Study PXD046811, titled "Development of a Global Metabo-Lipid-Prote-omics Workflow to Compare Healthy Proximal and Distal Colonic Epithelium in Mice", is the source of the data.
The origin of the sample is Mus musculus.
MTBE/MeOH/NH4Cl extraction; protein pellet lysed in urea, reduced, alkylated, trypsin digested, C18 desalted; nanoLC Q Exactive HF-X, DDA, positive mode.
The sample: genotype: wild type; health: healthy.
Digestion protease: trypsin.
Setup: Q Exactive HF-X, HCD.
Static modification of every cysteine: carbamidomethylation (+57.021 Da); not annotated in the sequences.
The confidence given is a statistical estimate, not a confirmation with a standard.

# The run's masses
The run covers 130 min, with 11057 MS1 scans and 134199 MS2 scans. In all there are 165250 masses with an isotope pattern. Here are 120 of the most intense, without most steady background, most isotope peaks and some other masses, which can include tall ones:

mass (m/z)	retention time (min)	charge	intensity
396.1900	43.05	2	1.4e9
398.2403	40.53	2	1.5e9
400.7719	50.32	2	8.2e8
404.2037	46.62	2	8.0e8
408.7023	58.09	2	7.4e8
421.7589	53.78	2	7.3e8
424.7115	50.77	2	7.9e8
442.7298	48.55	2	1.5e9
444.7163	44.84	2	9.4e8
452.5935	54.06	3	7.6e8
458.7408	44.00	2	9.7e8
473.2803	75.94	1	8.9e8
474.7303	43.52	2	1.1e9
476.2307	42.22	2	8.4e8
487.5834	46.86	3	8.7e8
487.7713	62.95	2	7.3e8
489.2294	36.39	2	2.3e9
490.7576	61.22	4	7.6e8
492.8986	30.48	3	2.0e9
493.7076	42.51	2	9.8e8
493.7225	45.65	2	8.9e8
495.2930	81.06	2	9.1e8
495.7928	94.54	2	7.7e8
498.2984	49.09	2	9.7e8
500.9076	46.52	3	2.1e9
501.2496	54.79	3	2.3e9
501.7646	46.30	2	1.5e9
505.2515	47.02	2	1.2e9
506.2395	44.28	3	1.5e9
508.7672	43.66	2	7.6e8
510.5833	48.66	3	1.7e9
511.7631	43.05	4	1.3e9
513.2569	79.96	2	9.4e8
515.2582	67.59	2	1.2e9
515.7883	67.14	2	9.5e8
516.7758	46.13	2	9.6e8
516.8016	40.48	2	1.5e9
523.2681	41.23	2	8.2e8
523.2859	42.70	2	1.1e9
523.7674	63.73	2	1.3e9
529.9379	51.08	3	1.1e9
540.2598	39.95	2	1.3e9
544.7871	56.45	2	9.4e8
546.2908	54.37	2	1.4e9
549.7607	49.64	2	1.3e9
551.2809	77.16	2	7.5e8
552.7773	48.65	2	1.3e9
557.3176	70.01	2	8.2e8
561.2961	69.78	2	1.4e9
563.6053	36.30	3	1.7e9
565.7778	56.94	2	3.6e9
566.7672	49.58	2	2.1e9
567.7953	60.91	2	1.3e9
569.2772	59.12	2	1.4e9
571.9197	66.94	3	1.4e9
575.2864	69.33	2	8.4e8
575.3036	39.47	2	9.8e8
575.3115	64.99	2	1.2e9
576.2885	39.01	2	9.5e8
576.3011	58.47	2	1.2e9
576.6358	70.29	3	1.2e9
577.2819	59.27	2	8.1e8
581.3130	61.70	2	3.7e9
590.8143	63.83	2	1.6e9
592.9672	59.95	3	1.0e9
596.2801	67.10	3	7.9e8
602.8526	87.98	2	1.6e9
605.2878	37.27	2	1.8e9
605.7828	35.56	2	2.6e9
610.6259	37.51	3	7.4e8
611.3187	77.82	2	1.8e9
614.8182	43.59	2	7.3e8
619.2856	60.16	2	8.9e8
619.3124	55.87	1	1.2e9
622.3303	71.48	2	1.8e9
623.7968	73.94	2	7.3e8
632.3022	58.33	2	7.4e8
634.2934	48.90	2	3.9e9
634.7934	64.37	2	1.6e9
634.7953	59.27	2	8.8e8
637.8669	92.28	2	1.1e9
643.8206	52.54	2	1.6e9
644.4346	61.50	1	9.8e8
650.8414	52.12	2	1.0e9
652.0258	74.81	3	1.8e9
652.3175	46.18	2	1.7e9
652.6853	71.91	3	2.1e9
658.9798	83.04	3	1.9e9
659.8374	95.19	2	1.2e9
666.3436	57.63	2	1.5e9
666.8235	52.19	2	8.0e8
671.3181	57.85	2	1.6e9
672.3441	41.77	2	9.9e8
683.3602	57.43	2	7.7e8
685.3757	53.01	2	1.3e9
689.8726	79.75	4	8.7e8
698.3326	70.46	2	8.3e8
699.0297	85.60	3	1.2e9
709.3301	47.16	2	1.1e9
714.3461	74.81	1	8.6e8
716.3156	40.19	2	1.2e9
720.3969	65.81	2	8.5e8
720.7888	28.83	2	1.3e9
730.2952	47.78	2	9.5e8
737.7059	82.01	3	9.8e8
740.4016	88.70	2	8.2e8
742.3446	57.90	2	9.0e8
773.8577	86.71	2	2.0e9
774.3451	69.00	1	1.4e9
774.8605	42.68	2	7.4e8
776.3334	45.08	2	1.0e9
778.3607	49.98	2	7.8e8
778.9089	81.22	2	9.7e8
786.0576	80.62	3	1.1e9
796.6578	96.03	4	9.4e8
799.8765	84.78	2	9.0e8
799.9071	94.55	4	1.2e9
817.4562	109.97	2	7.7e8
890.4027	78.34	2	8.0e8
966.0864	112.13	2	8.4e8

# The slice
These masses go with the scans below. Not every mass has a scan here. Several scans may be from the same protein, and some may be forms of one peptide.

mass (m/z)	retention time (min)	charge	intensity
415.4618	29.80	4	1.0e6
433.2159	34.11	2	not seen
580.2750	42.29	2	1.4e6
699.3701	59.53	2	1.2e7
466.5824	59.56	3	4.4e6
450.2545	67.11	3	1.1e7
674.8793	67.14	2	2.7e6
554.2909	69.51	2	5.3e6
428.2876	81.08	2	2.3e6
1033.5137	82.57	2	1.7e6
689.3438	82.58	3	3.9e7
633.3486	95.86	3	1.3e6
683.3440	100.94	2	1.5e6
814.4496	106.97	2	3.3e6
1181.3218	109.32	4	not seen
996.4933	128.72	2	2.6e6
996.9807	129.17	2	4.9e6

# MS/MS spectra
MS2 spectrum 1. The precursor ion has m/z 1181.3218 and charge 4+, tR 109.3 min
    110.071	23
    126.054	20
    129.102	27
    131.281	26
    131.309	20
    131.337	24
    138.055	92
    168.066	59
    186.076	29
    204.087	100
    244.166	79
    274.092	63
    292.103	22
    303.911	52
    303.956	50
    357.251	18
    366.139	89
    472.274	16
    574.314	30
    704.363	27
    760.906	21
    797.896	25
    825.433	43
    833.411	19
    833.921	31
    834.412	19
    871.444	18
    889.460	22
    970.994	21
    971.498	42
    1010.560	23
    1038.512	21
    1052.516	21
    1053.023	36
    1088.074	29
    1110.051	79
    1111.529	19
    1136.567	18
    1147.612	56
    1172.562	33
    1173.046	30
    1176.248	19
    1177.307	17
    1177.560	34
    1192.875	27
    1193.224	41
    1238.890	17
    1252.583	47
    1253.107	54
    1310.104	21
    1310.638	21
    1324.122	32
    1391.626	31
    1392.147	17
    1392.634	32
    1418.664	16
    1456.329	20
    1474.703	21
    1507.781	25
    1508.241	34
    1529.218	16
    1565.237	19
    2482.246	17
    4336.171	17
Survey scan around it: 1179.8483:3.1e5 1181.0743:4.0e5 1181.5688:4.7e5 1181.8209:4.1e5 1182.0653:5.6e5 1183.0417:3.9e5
Fragment matches:
244.166,y(2) +PK
357.251,y(3) +L
472.274,y(4) +D
797.896,y(13)^2+
833.411,y(14)^2+ +A
1038.512,y(18)^2+
1252.583,y(22)^2+
1310.104,y(23)^2+ +D
1391.626,y(24)^2+ +Y
1010.560,b(9)
1147.612,b(10) +H
574.314,b(10)^2+
704.363,b(12)^2+ +PY
760.906,b(13)^2+ +L
825.433,b(14)^2+ +E
889.460,b(15)^2+ +Q
970.994,b(16)^2+ +Y
1052.516,b(17)^2+ +Y
1110.051,b(18)^2+ +D
1324.122,b(22)^2+
1529.218,b(26)^2+
129.102,y(1)-H2O
110.071,Imm-H
971.498,b(16)^2+ iso1
1053.023,b(17)^2+ iso1
Best hit: RIEVEQALAHPYLEQYYDPSDEPIAEAPFKFDMELDDLPK
P(correct): 90%

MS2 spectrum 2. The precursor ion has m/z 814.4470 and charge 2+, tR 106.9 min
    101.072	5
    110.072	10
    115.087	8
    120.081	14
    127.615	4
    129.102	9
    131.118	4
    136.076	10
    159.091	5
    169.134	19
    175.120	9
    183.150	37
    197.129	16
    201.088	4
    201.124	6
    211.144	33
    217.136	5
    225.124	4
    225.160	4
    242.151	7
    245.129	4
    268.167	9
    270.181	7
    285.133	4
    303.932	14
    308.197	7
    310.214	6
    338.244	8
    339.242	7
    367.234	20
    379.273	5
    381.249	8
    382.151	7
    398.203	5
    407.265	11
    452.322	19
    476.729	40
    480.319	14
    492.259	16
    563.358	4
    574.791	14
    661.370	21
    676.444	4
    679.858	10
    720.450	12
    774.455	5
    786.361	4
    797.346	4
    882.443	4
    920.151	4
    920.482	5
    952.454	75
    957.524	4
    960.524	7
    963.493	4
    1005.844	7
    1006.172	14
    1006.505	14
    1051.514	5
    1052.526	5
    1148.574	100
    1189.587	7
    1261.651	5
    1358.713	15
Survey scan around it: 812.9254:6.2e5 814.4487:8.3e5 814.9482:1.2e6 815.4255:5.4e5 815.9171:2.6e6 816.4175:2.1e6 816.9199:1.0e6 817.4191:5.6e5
Fragment matches:
175.120,y(1) +R
492.259,y(4) +PGY
952.454,y(8)
476.729,y(8)^2+
1051.514,y(9) +V
1148.574,y(10) +P
574.791,y(10)^2+
1261.651,y(11) +L
1358.713,y(12) +P
679.858,y(12)^2+
270.181,b(3) +VGL
367.234,b(4) +P
480.319,b(5) +L
676.444,b(7) +PV
129.102,a(2)
339.242,a(4)
452.322,a(5)
169.134,internal PV-CO
183.150,internal LP-CO
197.129,internal PV
211.144,internal LP
217.136,internal PF-CO
245.129,internal PF
268.167,internal GLP
308.197,internal PLP
310.214,internal LPV
381.249,internal GLPL
407.265,internal PLPV
120.081,Imm-F
136.076,Imm-Y
1052.526,y(9) iso1
Best hit: VGLPLPVPFSEPGYR
P(correct): 99%

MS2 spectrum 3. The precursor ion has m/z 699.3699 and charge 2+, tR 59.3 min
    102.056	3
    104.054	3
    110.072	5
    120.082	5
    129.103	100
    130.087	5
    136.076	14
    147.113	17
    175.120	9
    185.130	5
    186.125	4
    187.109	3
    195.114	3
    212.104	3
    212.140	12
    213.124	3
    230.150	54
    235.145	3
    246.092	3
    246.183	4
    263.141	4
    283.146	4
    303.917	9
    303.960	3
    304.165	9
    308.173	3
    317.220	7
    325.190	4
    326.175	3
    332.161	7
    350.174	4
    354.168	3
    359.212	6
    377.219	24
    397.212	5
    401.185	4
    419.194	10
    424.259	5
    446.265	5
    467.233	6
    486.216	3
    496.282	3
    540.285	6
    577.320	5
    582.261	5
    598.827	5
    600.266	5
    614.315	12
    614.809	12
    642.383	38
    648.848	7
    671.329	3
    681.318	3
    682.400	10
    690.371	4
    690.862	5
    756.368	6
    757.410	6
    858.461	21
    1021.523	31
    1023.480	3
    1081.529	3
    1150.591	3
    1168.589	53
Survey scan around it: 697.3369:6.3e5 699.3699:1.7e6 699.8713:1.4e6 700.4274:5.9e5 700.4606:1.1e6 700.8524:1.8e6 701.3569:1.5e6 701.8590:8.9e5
Fragment matches:
147.113,y(1) +K
246.183,y(2) +V
317.220,y(3) +A
446.265,y(4) +E
642.383,y(6) +PV
757.410,y(7) +D
858.461,y(8) +T
1021.523,y(9) +Y
1168.589,y(10) +F
648.848,y(11)^2+ +K
230.150,b(2) +TK
377.219,b(3) +F
540.285,b(4) +Y
756.368,b(6) +TD
1081.529,b(9) +PVE
129.103,y(1)-H2O
130.087,y(1)-NH3
1150.591,y(10)-H2O
212.140,b(2)-H2O
213.124,b(2)-NH3
359.212,b(3)-H2O
690.371,parent-H2O^2+
690.862,parent-NH3^2+
326.175,internal PVE
397.212,internal PVEA
496.282,internal PVEAV
102.056,Imm-E
120.082,Imm-F
136.076,Imm-Y
Best hit: TKFYTDPVEAVK
P(correct): 99%

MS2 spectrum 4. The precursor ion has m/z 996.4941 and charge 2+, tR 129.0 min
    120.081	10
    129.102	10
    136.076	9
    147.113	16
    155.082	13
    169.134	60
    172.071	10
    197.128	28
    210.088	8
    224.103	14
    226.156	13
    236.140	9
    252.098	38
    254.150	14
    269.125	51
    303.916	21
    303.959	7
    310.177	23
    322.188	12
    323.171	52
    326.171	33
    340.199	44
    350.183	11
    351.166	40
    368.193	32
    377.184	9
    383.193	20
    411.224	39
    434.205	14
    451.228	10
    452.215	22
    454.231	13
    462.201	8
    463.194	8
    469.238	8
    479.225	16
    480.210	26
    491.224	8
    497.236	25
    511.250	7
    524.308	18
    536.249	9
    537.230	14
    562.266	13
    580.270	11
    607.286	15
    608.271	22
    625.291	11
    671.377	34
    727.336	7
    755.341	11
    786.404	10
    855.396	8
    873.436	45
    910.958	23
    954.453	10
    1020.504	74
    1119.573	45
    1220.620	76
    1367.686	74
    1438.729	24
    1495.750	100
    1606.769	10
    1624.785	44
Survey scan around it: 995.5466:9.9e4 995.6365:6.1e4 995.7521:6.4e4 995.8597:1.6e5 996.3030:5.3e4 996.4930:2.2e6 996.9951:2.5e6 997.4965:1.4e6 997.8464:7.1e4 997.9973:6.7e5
Fragment matches:
147.113,y(1) +K
310.177,y(2) +Y
411.224,y(3) +T
524.308,y(4) +L
671.377,y(5) +F
786.404,y(6) +D
873.436,y(7) +S
1020.504,y(8) +F
1119.573,y(9) +V
1220.620,y(10) +T
1367.686,y(11) +F
1438.729,y(12) +A
1495.750,y(13) +G
1624.785,y(14) +E
910.958,y(16)^2+ +PV
172.071,b(2) +NG
269.125,b(3) +P
368.193,b(4) +V
497.236,b(5) +E
625.291,b(7) +GA
129.102,y(1)-H2O
1606.769,y(14)-H2O
252.098,b(3)-NH3
350.183,b(4)-H2O
351.166,b(4)-NH3
479.225,b(5)-H2O
480.210,b(5)-NH3
536.249,b(6)-H2O
537.230,b(6)-NH3
607.286,b(7)-H2O
608.271,b(7)-NH3
755.341,b(8)-NH3
855.396,b(9)-H2O
340.199,a(4)
469.238,a(5)
155.082,internal GP
169.134,internal PV-CO
197.128,internal PV
254.150,internal GPV
326.171,internal PVE
377.184,internal GAFT
383.193,internal GPVE
454.231,internal PVEGA
120.081,Imm-F
136.076,Imm-Y
Best hit: NGPVEGAFTVFSDFLTYK
P(correct): 99%

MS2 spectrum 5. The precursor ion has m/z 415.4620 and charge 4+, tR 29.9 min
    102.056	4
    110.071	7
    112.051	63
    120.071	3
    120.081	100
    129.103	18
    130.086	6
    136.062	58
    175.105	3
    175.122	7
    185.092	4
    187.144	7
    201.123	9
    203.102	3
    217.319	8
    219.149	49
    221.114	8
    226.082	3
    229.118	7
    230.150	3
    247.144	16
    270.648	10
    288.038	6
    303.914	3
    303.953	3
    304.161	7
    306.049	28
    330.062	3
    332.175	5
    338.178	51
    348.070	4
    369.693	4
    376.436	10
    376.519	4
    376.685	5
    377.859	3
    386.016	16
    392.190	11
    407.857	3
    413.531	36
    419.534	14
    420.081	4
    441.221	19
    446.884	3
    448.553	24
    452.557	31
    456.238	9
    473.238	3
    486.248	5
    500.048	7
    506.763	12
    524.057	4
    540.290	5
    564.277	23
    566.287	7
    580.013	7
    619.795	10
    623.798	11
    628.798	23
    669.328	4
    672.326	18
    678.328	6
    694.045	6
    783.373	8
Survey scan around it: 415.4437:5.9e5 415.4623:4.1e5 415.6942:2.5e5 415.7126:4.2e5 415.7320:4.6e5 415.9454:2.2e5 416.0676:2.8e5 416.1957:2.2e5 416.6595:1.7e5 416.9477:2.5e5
Fragment matches:
175.122,y(1) +R
338.178,y(2) +Y
175.105,y(4)^3+ +GK
566.287,y(9)^2+
377.859,y(9)^3+
623.798,y(10)^2+ +D
672.326,y(11)^2+ +P
448.553,y(11)^3+
486.248,y(12)^3+ +L
203.102,b(2) +TT
441.221,b(12)^3+
185.092,b(2)-H2O
102.056,Imm-E
110.071,Imm-H
Best hit: TTLPDGHREEGKYR
P(correct): 99%

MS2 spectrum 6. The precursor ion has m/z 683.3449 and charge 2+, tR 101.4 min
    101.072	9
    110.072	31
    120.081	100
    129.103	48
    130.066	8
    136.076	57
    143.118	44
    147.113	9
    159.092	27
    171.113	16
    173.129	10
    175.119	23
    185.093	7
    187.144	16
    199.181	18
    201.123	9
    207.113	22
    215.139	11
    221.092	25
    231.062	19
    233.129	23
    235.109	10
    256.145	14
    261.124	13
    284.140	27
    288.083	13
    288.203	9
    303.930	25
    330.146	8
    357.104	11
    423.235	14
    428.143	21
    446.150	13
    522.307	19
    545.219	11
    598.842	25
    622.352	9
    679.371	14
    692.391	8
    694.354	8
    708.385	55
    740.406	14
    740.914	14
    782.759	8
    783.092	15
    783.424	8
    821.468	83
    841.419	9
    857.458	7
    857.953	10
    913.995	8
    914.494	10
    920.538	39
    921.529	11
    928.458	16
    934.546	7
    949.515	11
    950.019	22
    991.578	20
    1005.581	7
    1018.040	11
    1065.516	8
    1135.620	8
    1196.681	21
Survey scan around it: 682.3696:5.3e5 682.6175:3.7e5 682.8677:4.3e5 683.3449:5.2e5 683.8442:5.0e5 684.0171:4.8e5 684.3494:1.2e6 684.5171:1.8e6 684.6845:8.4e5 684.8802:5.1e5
Fragment matches:
175.119,y(1) +R
423.235,y(3) +TF
522.307,y(4) +V
708.385,y(5) +W
821.468,y(6) +I
920.538,y(7) +V
991.578,y(8) +A
1135.620,y(10) +GS
231.062,b(2) +DD
288.083,b(3) +G
446.150,b(5) +SA
545.219,b(6) +V
357.104,b(4)-H2O
428.143,b(5)-H2O
120.081,Imm-F
159.092,Imm-W
Best hit: DDGSAVIWVTFR
P(correct): 99%

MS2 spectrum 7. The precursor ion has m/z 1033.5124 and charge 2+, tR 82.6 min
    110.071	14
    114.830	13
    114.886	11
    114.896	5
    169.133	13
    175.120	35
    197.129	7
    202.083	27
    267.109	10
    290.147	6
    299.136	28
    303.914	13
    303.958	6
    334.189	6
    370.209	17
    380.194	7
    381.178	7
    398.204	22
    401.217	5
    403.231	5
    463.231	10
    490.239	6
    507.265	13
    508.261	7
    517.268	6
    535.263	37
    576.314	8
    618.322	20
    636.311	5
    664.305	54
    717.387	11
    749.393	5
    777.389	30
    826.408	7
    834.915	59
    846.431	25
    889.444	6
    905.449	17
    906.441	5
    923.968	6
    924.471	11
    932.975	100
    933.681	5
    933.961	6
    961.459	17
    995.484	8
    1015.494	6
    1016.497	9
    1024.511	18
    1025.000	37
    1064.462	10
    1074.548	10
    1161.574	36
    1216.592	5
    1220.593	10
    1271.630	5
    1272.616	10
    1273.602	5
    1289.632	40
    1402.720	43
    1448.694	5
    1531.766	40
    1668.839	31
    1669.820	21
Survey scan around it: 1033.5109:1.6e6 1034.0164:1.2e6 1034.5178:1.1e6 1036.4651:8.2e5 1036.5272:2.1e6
Fragment matches:
175.120,y(1) +R
290.147,y(2) +D
403.231,y(3) +L
517.268,y(4) +N
618.322,y(5) +T
717.387,y(6) +V
846.431,y(7) +E
961.459,y(8) +D
1074.548,y(9) +L
1161.574,y(10) +S
1289.632,y(11) +Q
1402.720,y(12) +I
1531.766,y(13) +E
834.915,y(14)^2+ +H
932.975,y(16)^2+ +PV
202.083,b(2) +SN
299.136,b(3) +P
398.204,b(4) +V
535.263,b(5) +H
664.305,b(6) +E
777.389,b(7) +I
905.449,b(8) +Q
1220.593,b(11) +SLD
1448.694,b(13) +EV
1271.630,y(11)-H2O
1272.616,y(11)-NH3
636.311,y(11)-H2O^2+
826.408,y(14)-NH3^2+
923.968,y(16)-H2O^2+
924.471,y(16)-NH3^2+
380.194,b(4)-H2O
381.178,b(4)-NH3
370.209,a(4)
507.265,a(5)
749.393,a(7)
1024.511,parent-H2O^2+
1025.000,parent-NH3^2+
169.133,internal PV-CO
197.129,internal PV
267.109,internal HE
334.189,internal PVH
463.231,internal PVHE
576.314,internal PVHEI
110.071,Imm-H
Best hit: SNPVHEIQSLDEVTNLDR
P(correct): 99%

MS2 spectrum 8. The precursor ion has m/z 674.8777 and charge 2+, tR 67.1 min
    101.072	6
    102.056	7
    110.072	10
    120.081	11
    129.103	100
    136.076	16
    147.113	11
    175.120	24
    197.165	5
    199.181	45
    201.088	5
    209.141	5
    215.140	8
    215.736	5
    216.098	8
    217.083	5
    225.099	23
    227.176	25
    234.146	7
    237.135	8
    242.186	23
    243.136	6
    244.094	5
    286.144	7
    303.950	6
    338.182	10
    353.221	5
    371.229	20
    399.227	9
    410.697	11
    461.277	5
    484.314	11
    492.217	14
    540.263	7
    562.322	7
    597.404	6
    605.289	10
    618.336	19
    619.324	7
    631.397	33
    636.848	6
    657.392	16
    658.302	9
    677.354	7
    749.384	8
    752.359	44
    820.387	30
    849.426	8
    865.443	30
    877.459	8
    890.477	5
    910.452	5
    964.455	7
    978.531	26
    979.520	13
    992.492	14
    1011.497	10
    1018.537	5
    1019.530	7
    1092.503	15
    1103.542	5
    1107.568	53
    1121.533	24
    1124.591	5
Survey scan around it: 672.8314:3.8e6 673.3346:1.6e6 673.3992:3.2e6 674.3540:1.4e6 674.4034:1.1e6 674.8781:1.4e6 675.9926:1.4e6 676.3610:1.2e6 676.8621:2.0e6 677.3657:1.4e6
Fragment matches:
175.120,y(1) +R
605.289,y(5)
752.359,y(6) +F
865.443,y(7) +I
978.531,y(8) +L
1107.568,y(9) +E
618.336,y(10)^2+ +K
242.186,b(2) +LK
371.229,b(3) +E
484.314,b(4) +L
597.404,b(5) +I
353.221,b(3)-H2O
102.056,Imm-E
120.081,Imm-F
Best hit: LKELIFEETAR
P(correct): 99%

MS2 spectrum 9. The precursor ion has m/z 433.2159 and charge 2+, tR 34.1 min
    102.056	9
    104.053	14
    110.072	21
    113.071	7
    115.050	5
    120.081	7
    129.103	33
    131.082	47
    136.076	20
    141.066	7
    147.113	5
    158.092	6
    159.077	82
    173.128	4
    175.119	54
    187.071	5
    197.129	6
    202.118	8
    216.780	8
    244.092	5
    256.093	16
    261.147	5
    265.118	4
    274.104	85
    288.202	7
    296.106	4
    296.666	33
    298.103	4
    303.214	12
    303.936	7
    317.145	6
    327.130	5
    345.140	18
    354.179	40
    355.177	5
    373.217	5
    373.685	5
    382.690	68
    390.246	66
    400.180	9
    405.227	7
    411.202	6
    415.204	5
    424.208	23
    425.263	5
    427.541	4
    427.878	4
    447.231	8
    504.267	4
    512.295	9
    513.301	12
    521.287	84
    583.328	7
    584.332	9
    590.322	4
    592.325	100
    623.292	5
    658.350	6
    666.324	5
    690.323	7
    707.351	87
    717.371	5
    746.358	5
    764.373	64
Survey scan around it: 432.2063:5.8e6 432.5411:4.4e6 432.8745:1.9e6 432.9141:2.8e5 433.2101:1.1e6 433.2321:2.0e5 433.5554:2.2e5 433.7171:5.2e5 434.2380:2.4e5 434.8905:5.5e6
Fragment matches:
175.119,y(1) +R
303.214,y(2) +K
390.246,y(3) +S
521.287,y(4) +M
261.147,y(4)^2+
592.325,y(5) +A
296.666,y(5)^2+
707.351,y(6) +D
354.179,y(6)^2+
764.373,y(7) +G
382.690,y(7)^2+
159.077,b(2) +TG
274.104,b(3) +D
345.140,b(4) +A
158.092,y(1)-NH3
373.217,y(3)-NH3
690.323,y(6)-NH3
746.358,y(7)-H2O
373.685,y(7)-H2O^2+
141.066,b(2)-H2O
256.093,b(3)-H2O
327.130,b(4)-H2O
131.082,a(2)
317.145,a(4)
424.208,parent-H2O^2+
187.071,internal DA
244.092,internal GDA
104.053,Imm-M
Best hit: TGDAMSKR
P(correct): 99%

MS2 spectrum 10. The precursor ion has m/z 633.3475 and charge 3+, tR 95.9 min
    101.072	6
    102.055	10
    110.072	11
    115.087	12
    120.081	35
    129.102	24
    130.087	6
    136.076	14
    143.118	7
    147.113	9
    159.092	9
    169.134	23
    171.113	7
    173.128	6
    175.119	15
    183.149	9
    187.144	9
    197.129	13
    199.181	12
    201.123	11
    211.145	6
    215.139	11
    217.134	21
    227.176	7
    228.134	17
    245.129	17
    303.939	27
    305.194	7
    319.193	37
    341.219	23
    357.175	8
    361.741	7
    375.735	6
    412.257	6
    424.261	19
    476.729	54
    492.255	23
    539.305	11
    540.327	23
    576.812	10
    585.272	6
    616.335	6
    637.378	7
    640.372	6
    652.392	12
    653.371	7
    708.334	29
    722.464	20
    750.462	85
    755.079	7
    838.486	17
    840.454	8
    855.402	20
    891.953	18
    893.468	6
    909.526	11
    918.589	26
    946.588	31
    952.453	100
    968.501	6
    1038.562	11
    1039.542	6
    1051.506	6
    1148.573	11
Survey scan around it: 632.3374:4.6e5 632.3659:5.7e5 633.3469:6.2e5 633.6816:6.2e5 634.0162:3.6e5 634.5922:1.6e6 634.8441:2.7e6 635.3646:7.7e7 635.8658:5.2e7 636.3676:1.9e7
Relative to scan 2, this peptide measures about 270.14 Da heavier. The peaks in common include scan 2's y(1), y(4), y(8), y(8)^2+ and y(10). Shifted by that mass: scan 2's b(3) to 540.327 (b(5) here), b(4) to 637.378 (b(6) here), b(5) to 750.462 (b(7) here), b(7) to 946.588 (b(9) here).
Fragment matches:
175.119,y(1) +R
492.255,y(4) +PGY
708.334,y(6) +SE
855.402,y(7) +F
952.453,y(8) +P
476.729,y(8)^2+
1148.573,y(10) +PV
540.327,b(5)
637.378,b(6) +P
319.193,b(6)^2+
750.462,b(7) +L
375.735,b(7)^2+
424.261,b(8)^2+ +P
946.588,b(9) +V
722.464,a(7)
918.589,a(9)
143.118,internal GL-CO
169.134,internal PV-CO
171.113,internal GL
183.149,internal LP-CO
197.129,internal PV
211.145,internal LP
217.134,internal PF-CO
245.129,internal PF
102.055,Imm-E
120.081,Imm-F
136.076,Imm-Y
Best hit: NRVGLPLPVPFSEPGYR
P(correct): 99%

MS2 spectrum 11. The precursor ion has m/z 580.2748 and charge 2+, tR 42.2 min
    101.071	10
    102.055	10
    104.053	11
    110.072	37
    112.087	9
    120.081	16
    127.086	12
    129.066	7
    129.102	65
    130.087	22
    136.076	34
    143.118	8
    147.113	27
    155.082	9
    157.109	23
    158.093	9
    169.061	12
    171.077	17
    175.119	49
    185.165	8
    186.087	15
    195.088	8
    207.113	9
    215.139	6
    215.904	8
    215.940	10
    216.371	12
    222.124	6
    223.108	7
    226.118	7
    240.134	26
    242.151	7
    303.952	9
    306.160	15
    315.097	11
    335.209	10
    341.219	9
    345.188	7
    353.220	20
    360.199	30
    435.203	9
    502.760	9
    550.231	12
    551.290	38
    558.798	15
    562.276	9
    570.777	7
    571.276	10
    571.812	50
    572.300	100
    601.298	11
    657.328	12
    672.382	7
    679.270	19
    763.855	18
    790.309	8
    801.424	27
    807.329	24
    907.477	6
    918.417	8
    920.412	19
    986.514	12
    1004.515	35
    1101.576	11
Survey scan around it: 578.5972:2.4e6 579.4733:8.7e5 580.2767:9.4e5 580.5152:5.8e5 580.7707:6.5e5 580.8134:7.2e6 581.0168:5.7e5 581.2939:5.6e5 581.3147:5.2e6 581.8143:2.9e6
Fragment matches:
175.119,y(1) +R
306.160,y(2) +M
435.203,y(3) +E
550.231,y(4) +D
679.270,y(5) +E
807.329,y(6) +Q
920.412,y(7) +L
240.134,b(2) +(-17.03)-QK
353.220,b(3) +L
157.109,y(1)-H2O
158.093,y(1)-NH3
790.309,y(6)-NH3
222.124,b(2)-H2O
223.108,b(2)-NH3
335.209,b(3)-H2O
571.276,parent-H2O^2+
101.071,Imm-Q
102.055,Imm-E
104.053,Imm-M
112.087,Imm-R-NH3
Best hit: (-17.03)-QKLQEDEMR
P(correct): 99%
Further peaks fit a co-eluting peptide: RPTGLFEGQR [z=2] - y(3) 360.199, b(6) 672.382, b(7) 801.424, y(9) 1004.515

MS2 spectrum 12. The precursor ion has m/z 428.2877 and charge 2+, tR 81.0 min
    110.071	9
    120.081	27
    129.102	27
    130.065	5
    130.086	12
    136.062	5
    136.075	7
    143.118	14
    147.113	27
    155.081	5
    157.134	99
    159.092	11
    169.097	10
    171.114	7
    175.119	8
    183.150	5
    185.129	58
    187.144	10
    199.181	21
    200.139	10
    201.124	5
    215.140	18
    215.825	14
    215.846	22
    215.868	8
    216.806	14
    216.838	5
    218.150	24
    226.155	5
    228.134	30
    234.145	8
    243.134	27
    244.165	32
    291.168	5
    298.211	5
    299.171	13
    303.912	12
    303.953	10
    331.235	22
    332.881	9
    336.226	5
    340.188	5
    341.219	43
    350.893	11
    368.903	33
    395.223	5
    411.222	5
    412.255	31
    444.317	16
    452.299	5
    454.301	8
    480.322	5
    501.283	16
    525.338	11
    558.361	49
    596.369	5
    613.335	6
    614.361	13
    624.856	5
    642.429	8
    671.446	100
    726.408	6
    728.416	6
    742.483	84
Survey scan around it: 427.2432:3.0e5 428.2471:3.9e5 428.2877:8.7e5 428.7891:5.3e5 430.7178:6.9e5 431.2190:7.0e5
Fragment matches:
147.113,y(1) +K
218.150,y(2) +A
331.235,y(3) +L
444.317,y(4) +L
558.361,y(5) +N
671.446,y(6) +I
336.226,y(6)^2+
742.483,y(7) +A
185.129,b(2) +LA
298.211,b(3) +I
412.255,b(4) +N
525.338,b(5) +L
129.102,y(1)-H2O
130.086,y(1)-NH3
200.139,y(2)-H2O
201.124,y(2)-NH3
157.134,a(2)
228.134,internal IN
299.171,internal AIN
341.219,internal INL
454.301,internal INLL
Best hit: LAINLLAK
P(correct): 98%

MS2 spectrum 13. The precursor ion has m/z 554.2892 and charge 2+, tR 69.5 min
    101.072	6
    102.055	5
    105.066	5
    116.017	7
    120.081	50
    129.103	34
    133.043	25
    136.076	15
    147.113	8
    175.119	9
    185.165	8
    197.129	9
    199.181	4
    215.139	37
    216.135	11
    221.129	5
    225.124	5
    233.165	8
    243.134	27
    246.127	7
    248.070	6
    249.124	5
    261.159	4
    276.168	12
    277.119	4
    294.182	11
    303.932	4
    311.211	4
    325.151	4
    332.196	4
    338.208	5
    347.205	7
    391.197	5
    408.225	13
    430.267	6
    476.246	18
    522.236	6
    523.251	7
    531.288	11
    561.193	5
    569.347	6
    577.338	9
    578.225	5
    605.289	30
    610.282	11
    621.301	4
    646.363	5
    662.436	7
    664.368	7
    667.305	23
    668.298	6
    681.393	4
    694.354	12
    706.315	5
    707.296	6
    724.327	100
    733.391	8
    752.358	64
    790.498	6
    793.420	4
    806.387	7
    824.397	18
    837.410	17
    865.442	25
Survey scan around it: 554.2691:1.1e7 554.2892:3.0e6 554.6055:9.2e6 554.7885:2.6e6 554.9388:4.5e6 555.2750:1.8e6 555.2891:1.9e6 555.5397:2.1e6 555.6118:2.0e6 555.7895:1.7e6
Relative to scan 8, this peptide measures about 241.18 Da lighter. Shared peaks include scan 8's y(1), y(5), y(6) and y(7). Shifted by that mass: scan 8's b(4) to 243.134 (b(2) here).
Fragment matches:
175.119,y(1) +R
347.205,y(3) +TA
476.246,y(4) +E
605.289,y(5) +E
752.358,y(6) +F
865.442,y(7) +I
243.134,b(2) +EL
225.124,b(2)-H2O
338.208,b(3)-H2O
102.055,a(1)
215.139,a(2)
120.081,Imm-F
Best hit: ELIFEETAR
P(correct): 99%
Further peaks fit a co-eluting peptide: SKLTFSCLGGSDNFK [z=3] - y(1) 147.113, b(2) 216.135, y(2) 294.182, y(3) 408.225, b(4) 430.267, y(4) 523.251, b(5) 577.338, y(5) 610.282, b(6) 664.368, y(6) 667.305, y(7) 724.327, b(7) 824.397, y(8) 837.410

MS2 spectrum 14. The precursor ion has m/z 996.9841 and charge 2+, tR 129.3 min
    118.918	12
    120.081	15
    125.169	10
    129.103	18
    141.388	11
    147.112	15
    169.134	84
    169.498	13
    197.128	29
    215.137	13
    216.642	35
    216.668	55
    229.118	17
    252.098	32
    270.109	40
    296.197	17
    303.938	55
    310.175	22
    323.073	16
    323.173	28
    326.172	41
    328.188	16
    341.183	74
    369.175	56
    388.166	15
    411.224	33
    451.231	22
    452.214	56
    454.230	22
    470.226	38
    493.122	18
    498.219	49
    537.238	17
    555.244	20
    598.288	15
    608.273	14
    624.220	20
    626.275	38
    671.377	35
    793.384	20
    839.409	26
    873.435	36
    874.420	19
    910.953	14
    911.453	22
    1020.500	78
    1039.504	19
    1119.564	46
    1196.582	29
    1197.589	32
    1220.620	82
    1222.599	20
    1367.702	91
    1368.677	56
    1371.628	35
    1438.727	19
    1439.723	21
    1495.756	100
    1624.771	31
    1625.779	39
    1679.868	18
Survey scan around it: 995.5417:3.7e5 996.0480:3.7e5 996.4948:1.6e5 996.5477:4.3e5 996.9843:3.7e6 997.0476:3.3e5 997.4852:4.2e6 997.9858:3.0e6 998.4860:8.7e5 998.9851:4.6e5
Against scan 4, this peptide measures about 0.98 Da heavier. Recurring here: that scan's y(8), y(9), y(10), y(11), y(12), y(13), y(14) and y(16)^2+. Moved by the same mass: scan 4's b(3) to 270.109, b(4) to 369.175, b(5) to 498.219, b(7) to 626.275.
Fragment matches:
147.112,y(1) +K
310.175,y(2) +Y
411.224,y(3) +T
671.377,y(5) +FL
873.435,y(7) +SD
1020.500,y(8) +F
1119.564,y(9) +V
1220.620,y(10) +T
1367.702,y(11) +F
1438.727,y(12) +A
1495.756,y(13) +G
1624.771,y(14) +E
910.953,y(16)^2+ +PV
270.109,b(3) +N(+0.98)GP
369.175,b(4) +V
498.219,b(5) +E
555.244,b(6) +G
626.275,b(7) +A
129.103,y(1)-H2O
252.098,b(3)-H2O
537.238,b(6)-H2O
608.273,b(7)-H2O
341.183,a(4)
470.226,a(5)
169.134,internal PV-CO
197.128,internal PV
215.137,internal LT
229.118,internal VE
326.172,internal PVE
454.230,internal PVEGA
120.081,Imm-F
911.453,y(16)^2+ iso1
1439.723,y(12) iso1
1625.779,y(14) iso1
Best hit: N(+0.98)GPVEGAFTVFSDFLTYK
P(correct): 98%

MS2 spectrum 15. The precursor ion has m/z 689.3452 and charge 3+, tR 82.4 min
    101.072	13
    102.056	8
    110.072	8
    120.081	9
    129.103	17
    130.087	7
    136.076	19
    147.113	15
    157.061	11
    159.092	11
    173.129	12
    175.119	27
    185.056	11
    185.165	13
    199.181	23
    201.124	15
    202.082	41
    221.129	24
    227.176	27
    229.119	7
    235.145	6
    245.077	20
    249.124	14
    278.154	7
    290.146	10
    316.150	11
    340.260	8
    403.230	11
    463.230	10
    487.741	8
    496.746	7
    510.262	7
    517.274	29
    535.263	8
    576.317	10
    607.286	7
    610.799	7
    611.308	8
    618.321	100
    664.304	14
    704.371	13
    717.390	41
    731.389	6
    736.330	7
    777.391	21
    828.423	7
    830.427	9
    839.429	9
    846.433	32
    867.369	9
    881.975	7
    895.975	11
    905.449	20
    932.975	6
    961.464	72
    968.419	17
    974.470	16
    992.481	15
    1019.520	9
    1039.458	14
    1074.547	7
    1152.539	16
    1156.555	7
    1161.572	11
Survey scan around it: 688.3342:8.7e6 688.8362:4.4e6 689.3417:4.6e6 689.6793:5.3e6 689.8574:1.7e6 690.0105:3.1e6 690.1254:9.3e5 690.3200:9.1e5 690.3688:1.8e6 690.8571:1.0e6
The same neutral mass as scan 7, in a different charge state and at about the same time. Shared peaks include scan 7's y(4), y(5), y(6), y(7), y(8), y(9), y(10) and y(16)^2+.
Fragment matches:
175.119,y(1) +R
290.146,y(2) +D
403.230,y(3) +L
517.274,y(4) +N
618.321,y(5) +T
717.390,y(6) +V
846.433,y(7) +E
961.464,y(8) +D
1074.547,y(9) +L
1161.572,y(10) +S
932.975,y(16)^2+
202.082,b(2) +SN
535.263,b(5) +PVH
664.304,b(6) +E
777.391,b(7) +I
905.449,b(8) +Q
992.481,b(9) +S
496.746,b(9)^2+
610.799,b(11)^2+ +LD
828.423,y(7)-H2O
185.056,b(2)-NH3
974.470,b(9)-H2O
487.741,b(9)-H2O^2+
173.129,internal SL-CO
201.124,internal SL
229.119,internal LD
245.077,internal DE
316.150,internal SLD
463.230,internal PVHE
576.317,internal PVHEI
704.371,internal PVHEIQ
101.072,Imm-Q
102.056,Imm-E
110.072,Imm-H
Best hit: SNPVHEIQSLDEVTNLDR
P(correct): 99%

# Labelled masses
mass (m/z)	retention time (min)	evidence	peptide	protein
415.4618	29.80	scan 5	TTLPDGHREEGKYR	Jph2
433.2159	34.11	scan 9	TGDAMSKR	Cotl1
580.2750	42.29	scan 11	(-17.03)-QKLQEDEMR	Ubxn1
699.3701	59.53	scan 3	TKFYTDPVEAVK	Oxct1
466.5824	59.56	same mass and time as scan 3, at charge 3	TKFYTDPVEAVK	Oxct1
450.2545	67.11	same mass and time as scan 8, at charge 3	LKELIFEETAR	Mapk1
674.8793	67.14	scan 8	LKELIFEETAR	Mapk1
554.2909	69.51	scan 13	ELIFEETAR	Mapk1
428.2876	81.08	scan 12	LAINLLAK	Eps8l2
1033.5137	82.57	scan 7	SNPVHEIQSLDEVTNLDR	Erp44
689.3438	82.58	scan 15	SNPVHEIQSLDEVTNLDR	Erp44
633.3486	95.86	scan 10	NRVGLPLPVPFSEPGYR	Eps8l2
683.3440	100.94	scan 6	DDGSAVIWVTFR	Cotl1
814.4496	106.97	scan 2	VGLPLPVPFSEPGYR	Eps8l2
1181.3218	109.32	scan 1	RIEVEQALAHPYLEQYYDPSDEPIAEAPFKFDMELDDLPK	Mapk1
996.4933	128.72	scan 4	NGPVEGAFTVFSDFLTYK	Ctsb
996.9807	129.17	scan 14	N(+0.98)GPVEGAFTVFSDFLTYK	Ctsb

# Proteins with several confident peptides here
- Scans 1, 8 and 13: 3 peptides of Mitogen-activated protein kinase 1 (Mapk1, P63085). These scans cover residues 299-338 and 341-351 of its 358 residues.
- Scans 2, 10 and 12: 3 peptides of Epidermal growth factor receptor kinase substrate 8-like protein 2 (Eps8l2, Q99K30). These scans cover residues 222-238 and 326-333 of its 729 residues.
- Scans 6 and 9: 2 peptides of Coactosin-like protein (Cotl1, Q9CQI6). These scans cover residues 19-30 and 66-73 of its 142 residues.